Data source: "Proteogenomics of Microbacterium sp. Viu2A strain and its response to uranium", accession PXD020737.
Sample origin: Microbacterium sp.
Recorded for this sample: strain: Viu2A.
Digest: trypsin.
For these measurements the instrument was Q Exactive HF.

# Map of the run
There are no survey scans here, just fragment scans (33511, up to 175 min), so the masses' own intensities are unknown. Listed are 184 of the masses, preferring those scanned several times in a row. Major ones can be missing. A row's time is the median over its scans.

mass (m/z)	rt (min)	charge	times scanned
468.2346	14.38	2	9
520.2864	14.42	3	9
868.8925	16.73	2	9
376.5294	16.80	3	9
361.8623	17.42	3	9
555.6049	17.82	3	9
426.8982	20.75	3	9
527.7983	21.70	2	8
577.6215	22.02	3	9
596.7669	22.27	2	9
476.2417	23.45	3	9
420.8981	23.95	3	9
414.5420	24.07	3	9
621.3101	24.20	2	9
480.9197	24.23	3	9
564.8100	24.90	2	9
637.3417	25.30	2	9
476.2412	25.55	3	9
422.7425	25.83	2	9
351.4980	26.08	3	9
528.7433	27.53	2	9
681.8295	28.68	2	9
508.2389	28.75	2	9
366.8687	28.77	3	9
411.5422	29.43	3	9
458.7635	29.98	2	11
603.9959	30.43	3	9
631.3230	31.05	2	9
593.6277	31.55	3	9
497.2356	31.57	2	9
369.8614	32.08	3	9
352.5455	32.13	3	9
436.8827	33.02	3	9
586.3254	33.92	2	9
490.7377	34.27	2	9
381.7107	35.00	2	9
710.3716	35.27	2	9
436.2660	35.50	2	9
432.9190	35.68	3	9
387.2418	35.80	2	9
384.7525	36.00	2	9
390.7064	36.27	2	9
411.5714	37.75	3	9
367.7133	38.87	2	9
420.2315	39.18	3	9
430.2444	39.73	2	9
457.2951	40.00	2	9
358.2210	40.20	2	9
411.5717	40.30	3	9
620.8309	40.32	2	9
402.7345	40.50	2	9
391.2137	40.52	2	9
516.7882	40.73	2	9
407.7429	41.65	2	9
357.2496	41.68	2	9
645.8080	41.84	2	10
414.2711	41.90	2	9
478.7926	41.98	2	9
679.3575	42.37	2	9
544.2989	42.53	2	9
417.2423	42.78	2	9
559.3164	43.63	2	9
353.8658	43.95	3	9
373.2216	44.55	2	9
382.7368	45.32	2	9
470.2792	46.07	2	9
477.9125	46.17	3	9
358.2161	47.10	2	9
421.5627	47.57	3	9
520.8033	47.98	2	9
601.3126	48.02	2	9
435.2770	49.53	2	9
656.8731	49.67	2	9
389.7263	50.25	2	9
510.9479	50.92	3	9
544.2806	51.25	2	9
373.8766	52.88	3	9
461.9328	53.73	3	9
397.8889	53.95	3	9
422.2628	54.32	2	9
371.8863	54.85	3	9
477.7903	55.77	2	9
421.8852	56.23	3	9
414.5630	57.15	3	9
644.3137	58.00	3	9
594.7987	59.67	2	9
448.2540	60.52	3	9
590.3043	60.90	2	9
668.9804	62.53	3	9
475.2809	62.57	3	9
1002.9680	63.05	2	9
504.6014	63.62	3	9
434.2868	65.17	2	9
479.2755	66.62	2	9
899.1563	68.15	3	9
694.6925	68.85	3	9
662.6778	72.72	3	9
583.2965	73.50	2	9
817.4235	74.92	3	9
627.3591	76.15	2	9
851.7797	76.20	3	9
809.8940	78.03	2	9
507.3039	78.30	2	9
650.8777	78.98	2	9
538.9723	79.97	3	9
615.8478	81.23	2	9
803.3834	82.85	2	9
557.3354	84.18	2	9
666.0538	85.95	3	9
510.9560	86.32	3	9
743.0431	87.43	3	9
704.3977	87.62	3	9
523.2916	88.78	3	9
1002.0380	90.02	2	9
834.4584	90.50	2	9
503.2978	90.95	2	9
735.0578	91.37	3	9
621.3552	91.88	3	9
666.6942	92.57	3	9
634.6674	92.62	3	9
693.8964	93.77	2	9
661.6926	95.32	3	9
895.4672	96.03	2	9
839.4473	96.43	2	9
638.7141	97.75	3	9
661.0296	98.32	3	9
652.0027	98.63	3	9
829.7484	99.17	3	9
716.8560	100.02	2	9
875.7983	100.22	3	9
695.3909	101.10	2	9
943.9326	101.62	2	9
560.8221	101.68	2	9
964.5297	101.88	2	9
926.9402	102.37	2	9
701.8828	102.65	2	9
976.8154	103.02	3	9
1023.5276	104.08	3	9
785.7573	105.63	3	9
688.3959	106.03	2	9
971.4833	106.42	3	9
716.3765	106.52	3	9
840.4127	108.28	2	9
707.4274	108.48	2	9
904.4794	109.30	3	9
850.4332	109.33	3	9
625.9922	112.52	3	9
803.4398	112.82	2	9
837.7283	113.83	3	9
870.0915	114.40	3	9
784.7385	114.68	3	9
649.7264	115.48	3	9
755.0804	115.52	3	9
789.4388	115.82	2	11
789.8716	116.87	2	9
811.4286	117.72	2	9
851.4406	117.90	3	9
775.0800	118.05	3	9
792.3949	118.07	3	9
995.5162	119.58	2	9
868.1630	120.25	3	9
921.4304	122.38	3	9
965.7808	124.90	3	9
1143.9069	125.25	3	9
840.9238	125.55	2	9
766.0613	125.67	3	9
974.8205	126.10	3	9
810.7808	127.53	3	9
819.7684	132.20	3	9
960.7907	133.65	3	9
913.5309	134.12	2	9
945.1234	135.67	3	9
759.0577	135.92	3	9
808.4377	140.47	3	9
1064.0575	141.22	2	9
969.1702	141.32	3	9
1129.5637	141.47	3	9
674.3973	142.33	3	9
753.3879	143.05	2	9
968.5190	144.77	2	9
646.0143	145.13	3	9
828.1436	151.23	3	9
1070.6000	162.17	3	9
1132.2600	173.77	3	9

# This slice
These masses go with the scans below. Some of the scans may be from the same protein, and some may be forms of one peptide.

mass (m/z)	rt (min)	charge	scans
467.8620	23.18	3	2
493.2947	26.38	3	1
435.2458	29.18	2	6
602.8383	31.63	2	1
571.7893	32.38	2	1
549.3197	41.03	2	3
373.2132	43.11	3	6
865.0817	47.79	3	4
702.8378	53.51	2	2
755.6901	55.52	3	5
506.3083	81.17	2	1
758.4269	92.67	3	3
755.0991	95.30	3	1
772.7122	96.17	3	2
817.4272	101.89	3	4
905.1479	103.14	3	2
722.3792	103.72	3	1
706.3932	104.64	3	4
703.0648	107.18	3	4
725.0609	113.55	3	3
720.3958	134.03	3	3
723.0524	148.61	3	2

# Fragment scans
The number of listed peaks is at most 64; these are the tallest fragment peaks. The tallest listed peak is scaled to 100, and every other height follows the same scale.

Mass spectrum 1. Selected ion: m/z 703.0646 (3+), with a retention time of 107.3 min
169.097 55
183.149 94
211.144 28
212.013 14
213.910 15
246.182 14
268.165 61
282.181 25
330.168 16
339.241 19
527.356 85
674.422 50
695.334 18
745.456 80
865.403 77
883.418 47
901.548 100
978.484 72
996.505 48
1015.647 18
Match: TLDVHESTLPLGVAFPAIVK
ID confidence: probable, 90%
Marked peaks: internal PA at 169.097, internal LP-CO at 183.149, internal LP at 211.144, y2 at 246.182, internal PLG at 268.165, internal PAI at 282.181, b3 at 330.168, y5 at 527.356, y6 at 674.422, b6 at 695.334, y7 at 745.456, b8-H2O at 865.403, b8 at 883.418, y9 at 901.548, b9-H2O at 978.484, b9 at 996.505

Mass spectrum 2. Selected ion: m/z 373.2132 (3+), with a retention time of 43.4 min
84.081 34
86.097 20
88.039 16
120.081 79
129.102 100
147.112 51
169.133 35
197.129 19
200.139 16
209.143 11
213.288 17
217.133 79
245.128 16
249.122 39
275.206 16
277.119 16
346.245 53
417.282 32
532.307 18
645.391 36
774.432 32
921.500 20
Match: VPFEIDAAKK
ID confidence: secure, 99%
Marked peaks: imm(K-NH3) at 84.081, imm(L/I) at 86.097, imm(D) at 88.039, imm(F) at 120.081, y1-H2O at 129.102, y1 at 147.112, a2 at 169.133, b2 at 197.129, internal AK at 200.139, y4^2 at 209.143, internal PF-CO at 217.133, internal PF at 245.128, internal FE-CO at 249.122, y2 at 275.206, internal FE at 277.119, y3 at 346.245, y4 at 417.282, y5 at 532.307, y6 at 645.391, y7 at 774.432, y8 at 921.500

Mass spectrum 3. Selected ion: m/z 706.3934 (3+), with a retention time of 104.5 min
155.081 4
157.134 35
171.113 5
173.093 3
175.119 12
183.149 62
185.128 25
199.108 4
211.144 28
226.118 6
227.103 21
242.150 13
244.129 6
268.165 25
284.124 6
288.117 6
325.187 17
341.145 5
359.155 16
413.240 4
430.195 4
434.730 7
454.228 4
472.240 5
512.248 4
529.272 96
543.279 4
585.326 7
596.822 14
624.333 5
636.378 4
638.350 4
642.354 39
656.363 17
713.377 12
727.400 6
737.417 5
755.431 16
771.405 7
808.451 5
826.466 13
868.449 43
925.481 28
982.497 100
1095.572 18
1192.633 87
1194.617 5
Match: ALLDTAAVAVPLGGPELPQER
ID confidence: secure, 99%
Marked peaks: internal GP at 155.081, a2 at 157.134, internal AV at 171.113, internal TA at 173.093, y1 at 175.119, internal PL-CO at 183.149, b2 at 185.128, internal PE-CO at 199.108, internal PL at 211.144, internal PQ at 226.118, internal PE at 227.103, internal AAV at 242.150, internal TAA at 244.129, internal AVP at 268.165, internal GPE at 284.124, internal DTA at 288.117, internal PLGG at 325.187, internal GGPE at 341.145, internal DTAA at 359.155, b4 at 413.240, y7^2 at 434.730, y4-NH3 at 512.248, y4 at 529.272, b6 at 585.326, y11^2 at 596.822, b7-H2O at 638.350, y5 at 642.354, b7 at 656.363, b8-H2O at 737.417, b8 at 755.431, y6 at 771.405, b9-H2O at 808.451, b9 at 826.466, y7 at 868.449, y8 at 925.481, y9 at 982.497, y10 at 1095.572, y11 at 1192.633

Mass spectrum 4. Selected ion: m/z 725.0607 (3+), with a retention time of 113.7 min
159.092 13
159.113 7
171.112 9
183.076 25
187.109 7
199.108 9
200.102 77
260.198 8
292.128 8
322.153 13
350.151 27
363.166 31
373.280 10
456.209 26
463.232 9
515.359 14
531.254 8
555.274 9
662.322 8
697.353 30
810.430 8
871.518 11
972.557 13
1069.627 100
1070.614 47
Match: AQYWLSVGAQPTEQVAAILK
ID confidence: probable, 90%
Marked peaks: imm(W) at 159.092, internal SV-CO at 159.113, internal VA at 171.112, b2-NH3 at 183.076, internal SV at 187.109, internal PT at 199.108, b2 at 200.102, y2 at 260.198, internal QY at 292.128, internal YW-CO at 322.153, internal YW at 350.151, b3 at 363.166, y3 at 373.280, internal QPTE at 456.209, internal YWL at 463.232, y5 at 515.359, internal PTEQV at 555.274, b5 at 662.322, y8 at 871.518, y9 at 972.557, y10 at 1069.627

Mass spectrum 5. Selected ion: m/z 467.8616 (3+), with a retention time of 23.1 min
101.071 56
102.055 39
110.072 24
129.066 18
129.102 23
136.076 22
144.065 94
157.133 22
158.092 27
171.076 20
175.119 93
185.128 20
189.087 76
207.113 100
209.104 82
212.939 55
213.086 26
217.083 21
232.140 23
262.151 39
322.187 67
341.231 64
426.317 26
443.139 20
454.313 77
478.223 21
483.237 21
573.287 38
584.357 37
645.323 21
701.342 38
Match: DTPDDDIM[Oxidation]NHGR
ID confidence: probable, 90%
Marked peaks: imm(H) at 110.072, y1-NH3 at 158.092, y1 at 175.119, a2 at 189.087, b2 at 217.083, y2 at 232.140, internal PDDD at 443.139, y4 at 483.237

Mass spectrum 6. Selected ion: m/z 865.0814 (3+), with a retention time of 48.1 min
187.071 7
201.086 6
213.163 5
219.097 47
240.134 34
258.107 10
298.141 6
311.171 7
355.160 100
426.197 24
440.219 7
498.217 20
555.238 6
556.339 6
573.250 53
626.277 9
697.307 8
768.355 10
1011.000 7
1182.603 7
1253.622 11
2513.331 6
Match: AEKKVEAPAEEAPAAAEADAAPAADAE
ID confidence: uncertain, 60%
Marked peaks: internal AD at 187.071, b2 at 201.086, y2 at 219.097, internal APA at 240.134, internal ADA at 258.107, internal EAP at 298.141, b3-H2O at 311.171, internal DAAP at 355.160, internal PAADA at 426.197, internal PAEEA at 498.217, y6-H2O at 555.238, b5 at 556.339, y6 at 573.250, y7-H2O at 626.277, y8-H2O at 697.307, b21^2 at 1011.000, b11 at 1182.603, b12 at 1253.622

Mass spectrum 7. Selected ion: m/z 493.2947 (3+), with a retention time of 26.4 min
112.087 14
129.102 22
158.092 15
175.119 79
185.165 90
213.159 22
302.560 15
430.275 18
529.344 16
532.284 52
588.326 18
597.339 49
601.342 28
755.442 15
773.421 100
Match: KRPARNPEVAAIR
ID confidence: probable, 90%
Marked peaks: imm(R-NH3) at 112.087, y1-NH3 at 158.092, y1 at 175.119, y4 at 430.275, y5 at 529.344, y11^2 at 597.339, y7 at 755.442

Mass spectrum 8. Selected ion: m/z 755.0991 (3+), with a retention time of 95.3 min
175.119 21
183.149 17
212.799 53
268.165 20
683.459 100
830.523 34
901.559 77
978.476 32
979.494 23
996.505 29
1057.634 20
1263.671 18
Against scan 1, this peptide measures about 156.10 Da heavier. Shared peaks include that scan's b9. Moved by the same mass: that scan's y5 to 683.459 (y6 here), y6 to 830.523 (y7 here), y7 to 901.559 (y8 here), y9 to 1057.634 (y10 here).
Match: TLDVHESTLPLGVAFPAIVKR
ID confidence: probable, 90%
Marked peaks: y1 at 175.119, internal PLG at 268.165, y6 at 683.459, y7 at 830.523, y8 at 901.559, b9-H2O at 978.476, b9 at 996.505, y10 at 1057.634, b12 at 1263.671

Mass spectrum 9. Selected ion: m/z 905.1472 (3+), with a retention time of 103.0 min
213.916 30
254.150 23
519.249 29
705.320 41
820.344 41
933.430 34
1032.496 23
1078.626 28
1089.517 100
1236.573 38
Match: ATVAGIRQPLALASQFGVIDADAESGR
ID confidence: probable, 90%
Marked peaks: b3-H2O at 254.150, y5 at 519.249, y7 at 705.320, y8 at 820.344, y9 at 933.430, y10 at 1032.496, b11 at 1078.626, y11 at 1089.517, y12 at 1236.573

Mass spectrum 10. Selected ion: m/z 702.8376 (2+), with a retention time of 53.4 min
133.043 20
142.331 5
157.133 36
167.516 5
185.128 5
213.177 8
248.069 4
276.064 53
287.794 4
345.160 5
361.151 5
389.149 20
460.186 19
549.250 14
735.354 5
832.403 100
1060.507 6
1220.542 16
Match: AIC[Carbamidomethyl]DIPSVSGEEK
ID confidence: secure, 99%
Marked peaks: imm(C(cam)) at 133.043, a2 at 157.133, b2 at 185.128, internal C[Carbamidomethyl]D-CO at 248.069, internal C[Carbamidomethyl]D at 276.064, b3 at 345.160, internal IC[Carbamidomethyl]D at 389.149, b4 at 460.186, y5 at 549.250, y7 at 735.354, y8 at 832.403, y10 at 1060.507, y11 at 1220.542

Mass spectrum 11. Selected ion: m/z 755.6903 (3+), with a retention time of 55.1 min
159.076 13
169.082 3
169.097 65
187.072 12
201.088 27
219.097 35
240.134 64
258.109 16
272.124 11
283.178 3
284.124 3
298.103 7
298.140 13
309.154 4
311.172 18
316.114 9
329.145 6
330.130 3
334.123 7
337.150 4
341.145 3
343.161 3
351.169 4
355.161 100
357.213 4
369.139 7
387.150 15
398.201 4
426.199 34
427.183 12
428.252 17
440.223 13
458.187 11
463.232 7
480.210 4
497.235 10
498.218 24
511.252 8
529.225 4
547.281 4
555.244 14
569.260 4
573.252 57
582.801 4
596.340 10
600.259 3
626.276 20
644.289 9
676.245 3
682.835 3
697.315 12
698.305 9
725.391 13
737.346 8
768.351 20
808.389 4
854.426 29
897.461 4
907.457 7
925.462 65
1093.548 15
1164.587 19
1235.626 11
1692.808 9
Match: KVEAPAEEAPAAAEADAAPAADAE
ID confidence: secure, 99%
Marked peaks: internal AD-CO at 159.076, internal AP at 169.097, internal AD at 187.072, y2-H2O at 201.088, y2 at 219.097, internal APA at 240.134, internal ADA at 258.109, internal AAE at 272.124, internal EAP at 298.140, internal APAA at 311.172, y3-H2O at 316.114, internal ADAA at 329.145, internal AEE at 330.130, y3 at 334.123, internal AAAE at 343.161, internal DAAP at 355.161, b3 at 357.213, y4-H2O at 387.150, internal PAADA at 426.199, internal PAEE at 427.183, b4 at 428.252, y5-H2O at 458.187, b9^2 at 463.232, internal PAEEA at 498.218, internal PAAAEA at 511.252, b11^2 at 547.281, y6-H2O at 555.244, y6 at 573.252, b12^2 at 582.801, b6 at 596.340, y7-H2O at 626.276, y7 at 644.289, b14^2 at 682.835, y8-H2O at 697.315, b7 at 725.391, b8 at 854.426, b9-H2O at 907.457, b9 at 925.462, b11 at 1093.548, b12 at 1164.587, b13 at 1235.626, b18 at 1692.808

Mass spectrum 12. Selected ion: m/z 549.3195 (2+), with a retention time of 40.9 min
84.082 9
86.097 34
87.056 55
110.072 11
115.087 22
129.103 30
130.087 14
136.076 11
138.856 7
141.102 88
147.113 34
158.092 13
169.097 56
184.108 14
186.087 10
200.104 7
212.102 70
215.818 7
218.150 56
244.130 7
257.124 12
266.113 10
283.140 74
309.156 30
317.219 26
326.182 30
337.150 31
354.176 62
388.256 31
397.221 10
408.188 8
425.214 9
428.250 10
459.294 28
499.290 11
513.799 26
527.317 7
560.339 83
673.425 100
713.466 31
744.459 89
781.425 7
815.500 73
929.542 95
Match: APNAALTAAVAK
ID confidence: secure, 99%
Marked peaks: imm(K-NH3) at 84.082, imm(L/I) at 86.097, imm(N) at 87.056, y1-H2O at 129.103, y1-NH3 at 130.087, a2 at 141.102, y1 at 147.113, internal NA-CO at 158.092, b2 at 169.097, internal PN-CO at 184.108, internal NA at 186.087, internal PN at 212.102, y2 at 218.150, internal TAA at 244.130, internal NAA at 257.124, b3-NH3 at 266.113, b3 at 283.140, y3 at 317.219, a4 at 326.182, b4-NH3 at 337.150, b4 at 354.176, y4 at 388.256, a5 at 397.221, b5-NH3 at 408.188, b5 at 425.214, y5 at 459.294, y11^2 at 513.799, y6 at 560.339, y7 at 673.425, y8 at 744.459, b9 at 781.425, y9 at 815.500, y10 at 929.542

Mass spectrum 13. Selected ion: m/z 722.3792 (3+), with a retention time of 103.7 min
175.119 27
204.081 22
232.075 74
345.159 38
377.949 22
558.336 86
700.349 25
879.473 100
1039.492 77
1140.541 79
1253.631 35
Match: AC[Carbamidomethyl]IAQGVIVLTC[Carbamidomethyl]GTYGNVIR
ID confidence: probable, 90%
Marked peaks: y1 at 175.119, a2 at 204.081, b2 at 232.075, b3 at 345.159, y5 at 558.336, b7 at 700.349, y8 at 879.473, y9 at 1039.492, y10 at 1140.541, y11 at 1253.631

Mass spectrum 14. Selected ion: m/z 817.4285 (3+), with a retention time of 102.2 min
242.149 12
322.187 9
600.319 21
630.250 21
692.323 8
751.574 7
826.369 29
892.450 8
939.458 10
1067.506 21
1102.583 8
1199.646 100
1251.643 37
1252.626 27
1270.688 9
Match: ADDRGDPVIQLAPPLTVGPSEFR
ID confidence: probable, 90%
Marked peaks: internal IQ at 242.149, y2 at 322.187, y11^2 at 600.319, b6 at 630.250, y6 at 692.323, b8 at 826.369, y8 at 892.450, b9 at 939.458, b10 at 1067.506, y10 at 1102.583, y11 at 1199.646, b12 at 1251.643, y12 at 1270.688

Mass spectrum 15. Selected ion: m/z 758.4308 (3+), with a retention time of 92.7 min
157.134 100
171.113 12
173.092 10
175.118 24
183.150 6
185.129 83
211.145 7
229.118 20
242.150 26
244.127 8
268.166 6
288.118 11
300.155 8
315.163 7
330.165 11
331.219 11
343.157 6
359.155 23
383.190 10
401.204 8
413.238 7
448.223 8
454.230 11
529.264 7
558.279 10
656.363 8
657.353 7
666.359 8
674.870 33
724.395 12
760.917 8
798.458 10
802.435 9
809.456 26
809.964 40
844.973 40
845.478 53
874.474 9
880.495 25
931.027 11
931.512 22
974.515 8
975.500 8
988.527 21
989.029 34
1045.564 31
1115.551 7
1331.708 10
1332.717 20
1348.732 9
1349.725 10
Compared with scan 3, the neutral mass is about 156.11 Da heavier. Recurring here: scan 3's b2, b4, b7 and y1. Shifted by that mass, divided by the ion's charge: scan 3's y5 to 798.458 (y6 here), y11 to 1348.732 (y12 here), y11^2 to 674.870 (y12^2 here).
Match: ALLDTAAVAVPLGGPELPQERR
ID confidence: probable, 90%
Marked peaks: a2 at 157.134, internal AV at 171.113, internal TA at 173.092, y1 at 175.118, internal PL-CO at 183.150, b2 at 185.129, internal PL at 211.145, internal LD at 229.118, internal AAV at 242.150, internal TAA at 244.127, internal AVP at 268.166, internal DTA at 288.118, internal LDT at 330.165, y2 at 331.219, internal DTAA at 359.155, internal LDTA at 401.204, b4 at 413.238, b7 at 656.363, y12-NH3^2 at 666.359, y12^2 at 674.870, y13^2 at 724.395, y6 at 798.458, y15^2 at 809.456, y15^2 isotope at 809.964, y16^2 at 844.973, y16^2 isotope at 845.478, y17^2 at 880.495, y18^2 at 931.027, y19^2 at 988.527, y19^2 isotope at 989.029, y12-NH3 at 1331.708, y12 at 1348.732, y12 isotope at 1349.725

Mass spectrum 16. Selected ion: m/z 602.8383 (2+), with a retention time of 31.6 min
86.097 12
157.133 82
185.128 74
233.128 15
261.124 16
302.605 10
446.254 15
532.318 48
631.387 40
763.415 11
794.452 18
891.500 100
Match: ALEPYVTAGRK
ID confidence: secure, 99%
Marked peaks: imm(L/I) at 86.097, a2 at 157.133, b2 at 185.128, internal PY-CO at 233.128, internal PY at 261.124, y8^2 at 446.254, y5 at 532.318, y6 at 631.387, y7 at 794.452, y8 at 891.500

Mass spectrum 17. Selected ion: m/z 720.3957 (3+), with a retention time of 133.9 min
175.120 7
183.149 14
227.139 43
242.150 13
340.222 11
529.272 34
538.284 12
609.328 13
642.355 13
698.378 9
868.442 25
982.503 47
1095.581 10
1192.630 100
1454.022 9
Against scan 3, the neutral mass is about 42.01 Da heavier. The peaks in common include that scan's y1, y4, y5, y7, y9, y10 and y11. Shifted by that mass: scan 3's b2 to 227.139, b7 to 698.378.
Match: [Acetyl]-ALLDTAAVAVPLGGPELPQER
ID confidence: secure, 99%
Marked peaks: y1 at 175.120, b2 at 227.139, internal AAV at 242.150, b3 at 340.222, y4 at 529.272, b5-H2O at 538.284, b6-H2O at 609.328, y5 at 642.355, b7 at 698.378, y7 at 868.442, y9 at 982.503, y10 at 1095.581, y11 at 1192.630

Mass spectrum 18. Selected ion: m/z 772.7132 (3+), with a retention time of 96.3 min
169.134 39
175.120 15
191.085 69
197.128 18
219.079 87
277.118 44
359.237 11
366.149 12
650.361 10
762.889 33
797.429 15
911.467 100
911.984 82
Match: SMFEPVTPGGFRVPNTNFYR
ID confidence: probable, 90%
Marked peaks: internal PV-CO at 169.134, y1 at 175.120, a2 at 191.085, internal PV at 197.128, b2 at 219.079, internal FE at 277.118, b3 at 366.149, y13^2 at 762.889, y16^2 at 911.467

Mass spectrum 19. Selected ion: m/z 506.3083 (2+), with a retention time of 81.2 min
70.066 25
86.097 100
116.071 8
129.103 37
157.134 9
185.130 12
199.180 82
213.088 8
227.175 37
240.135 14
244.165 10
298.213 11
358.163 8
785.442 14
Match: LLAILDEKP
ID confidence: secure, 99%
Marked peaks: imm(P) at 70.066, imm(L/I) at 86.097, y1 at 116.071, internal LA-CO at 157.134, internal LA at 185.130, a2 at 199.180, b2 at 227.175, y2 at 244.165, b3 at 298.213, internal LDE at 358.163, y7 at 785.442

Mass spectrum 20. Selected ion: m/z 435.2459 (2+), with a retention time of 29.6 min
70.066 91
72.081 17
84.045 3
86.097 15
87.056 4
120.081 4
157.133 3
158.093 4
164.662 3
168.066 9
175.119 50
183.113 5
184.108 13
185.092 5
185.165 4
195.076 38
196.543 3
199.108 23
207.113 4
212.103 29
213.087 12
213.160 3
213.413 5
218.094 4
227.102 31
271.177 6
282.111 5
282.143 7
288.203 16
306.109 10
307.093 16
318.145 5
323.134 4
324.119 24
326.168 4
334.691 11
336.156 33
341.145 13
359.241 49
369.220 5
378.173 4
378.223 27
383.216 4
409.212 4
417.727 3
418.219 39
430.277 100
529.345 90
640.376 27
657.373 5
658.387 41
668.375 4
Compared with scan 7, the neutral mass is about 608.39 Da lighter. Recurring here: that scan's y1, y4 and y5.
Match: NPEVAAIR
ID confidence: secure, 99%
Marked peaks: imm(P) at 70.066, imm(V) at 72.081, imm(E-H2O) at 84.045, imm(L/I) at 86.097, a1 at 87.056, y1-NH3 at 158.093, y1 at 175.119, a2 at 184.108, b2-NH3 at 195.076, internal PE-CO at 199.108, b2 at 212.103, internal PE at 227.102, y2-NH3 at 271.177, y2 at 288.203, b3-H2O at 323.134, b3-NH3 at 324.119, internal PEV at 326.168, b3 at 341.145, y3 at 359.241, y7-H2O^2 at 369.220, y7^2 at 378.223, y4 at 430.277, y5 at 529.345, y6-H2O at 640.376, y6 at 658.387

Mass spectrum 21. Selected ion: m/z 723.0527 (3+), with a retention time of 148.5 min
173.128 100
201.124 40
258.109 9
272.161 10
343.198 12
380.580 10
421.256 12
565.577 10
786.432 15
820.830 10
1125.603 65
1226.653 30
Match: SLADAIEAAVTPLEHLDVFR
ID confidence: probable, 90%
Marked peaks: a2 at 173.128, b2 at 201.124, internal ADA at 258.109, b3 at 272.161, internal AAVT at 343.198, y3 at 421.256, y6 at 786.432, y9 at 1125.603, y10 at 1226.653

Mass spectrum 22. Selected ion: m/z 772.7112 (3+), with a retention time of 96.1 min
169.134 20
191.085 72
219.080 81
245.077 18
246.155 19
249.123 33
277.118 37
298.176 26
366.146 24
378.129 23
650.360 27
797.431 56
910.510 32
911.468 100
Same precursor as scan 18 and at about the same time. Shared peaks include that scan's b2, b3 and y16^2.
Match: SMFEPVTPGGFRVPNTNFYR
ID confidence: uncertain, 60%
Marked peaks: a2 at 191.085, b2 at 219.080, internal FE-CO at 249.123, internal FE at 277.118, internal PVT at 298.176, b3 at 366.146, y16^2 at 911.468

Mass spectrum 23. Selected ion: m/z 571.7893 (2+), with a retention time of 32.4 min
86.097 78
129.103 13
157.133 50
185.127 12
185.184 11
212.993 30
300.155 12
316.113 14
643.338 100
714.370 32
Match: LADEAPGDLNK
ID confidence: probable, 90%
Marked peaks: imm(L/I) at 86.097, y1-H2O at 129.103, a2 at 157.133, b2 at 185.127, b3 at 300.155, internal ADE at 316.113, y6 at 643.338, y7 at 714.370

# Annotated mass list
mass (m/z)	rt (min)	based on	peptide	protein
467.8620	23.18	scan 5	DTPDDDIM[Oxidation]NHGR	Pyridoxamine 5'-phosphate oxidase family protein (A0AAJ5V905)
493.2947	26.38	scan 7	KRPARNPEVAAIR	Lsr2 family protein (A0AAD3ZZ37)
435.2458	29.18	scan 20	NPEVAAIR	Lsr2 family protein (A0AAD3ZZ37)
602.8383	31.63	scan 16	ALEPYVTAGRK	Lsr2 family protein (A0AAD3ZZ37)
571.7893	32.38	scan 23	LADEAPGDLNK	Aspartate aminotransferase family protein (A0ACD4B3P0)
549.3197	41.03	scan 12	APNAALTAAVAK	gabT
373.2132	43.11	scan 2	VPFEIDAAKK	rpsP
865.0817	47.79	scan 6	AEKKVEAPAEEAPAAAEADAAPAADAE (uncertain)	rpsP, if the peptide is right
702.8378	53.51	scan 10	AIC[Carbamidomethyl]DIPSVSGEEK	dapE
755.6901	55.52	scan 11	KVEAPAEEAPAAAEADAAPAADAE	rpsP
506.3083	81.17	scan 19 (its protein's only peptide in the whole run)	LLAILDEKP	Inositol-1-monophosphatase (A0A4Y4B8L8) (rests on one peptide)
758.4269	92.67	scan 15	ALLDTAAVAVPLGGPELPQERR	gabT
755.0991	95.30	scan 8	TLDVHESTLPLGVAFPAIVKR	ROK family protein (A0AAD3X4Z5)
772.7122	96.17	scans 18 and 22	SMFEPVTPGGFRVPNTNFYR	Aspartate aminotransferase family protein (A0ACD4B3P0)
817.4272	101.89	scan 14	ADDRGDPVIQLAPPLTVGPSEFR	Aspartate aminotransferase family protein (A0ACD4B3P0)
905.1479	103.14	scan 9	ATVAGIRQPLALASQFGVIDADAESGR	glgC
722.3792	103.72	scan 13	AC[Carbamidomethyl]IAQGVIVLTC[Carbamidomethyl]GTYGNVIR	gabT
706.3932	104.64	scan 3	ALLDTAAVAVPLGGPELPQER	gabT
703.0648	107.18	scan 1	TLDVHESTLPLGVAFPAIVK	ROK family protein (A0AAD3X4Z5)
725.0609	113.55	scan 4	AQYWLSVGAQPTEQVAAILK	rpsP
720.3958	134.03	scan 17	[Acetyl]-ALLDTAAVAVPLGGPELPQER	gabT
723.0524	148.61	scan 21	SLADAIEAAVTPLEHLDVFR	dapE

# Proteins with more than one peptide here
- Scans 1 and 8: 2 peptides of ROK family protein (F6W70_09005, A0AAD3X4Z5, Microbacterium maritypicum). These scans cover residues 54-74 of its 248 residues.
- Scans 2, 4 and 11: 3 peptides of Small ribosomal subunit protein bS16 (rpsP, A0A4Y4B6K9, Microbacterium maritypicum). These scans cover residues 56-75, 100-109 and 119-142 of its 142 residues. Scan 6 may belong here too.
- Scans 3, 12, 13, 15 and 17: 4 peptides of 4-aminobutyrate aminotransferase (gabT, A0A4Y4B4Y3, Microbacterium maritypicum). These scans cover residues 2-23 and 396-427 of its 454 residues.
- Scans 7, 16 and 20: 3 peptides of Lsr2 family protein (F6W70_04125, A0AAD3ZZ37, Microbacterium maritypicum). These scans cover residues 50-60 and 74-86 of its 114 residues.
- Scans 10 and 21: 2 peptides of Succinyl-diaminopimelate desuccinylase (dapE, A0AAJ5V8N6, Microbacterium maritypicum). These scans cover residues 15-47 of its 357 residues.
- Scans 14, 18 and 23: 3 peptides of Aspartate aminotransferase family protein (NMQ05_13265, A0ACD4B3P0, Microbacterium maritypicum). These scans cover residues 105-115, 173-192 and 425-447 of its 464 residues. Scan 22 may belong here too.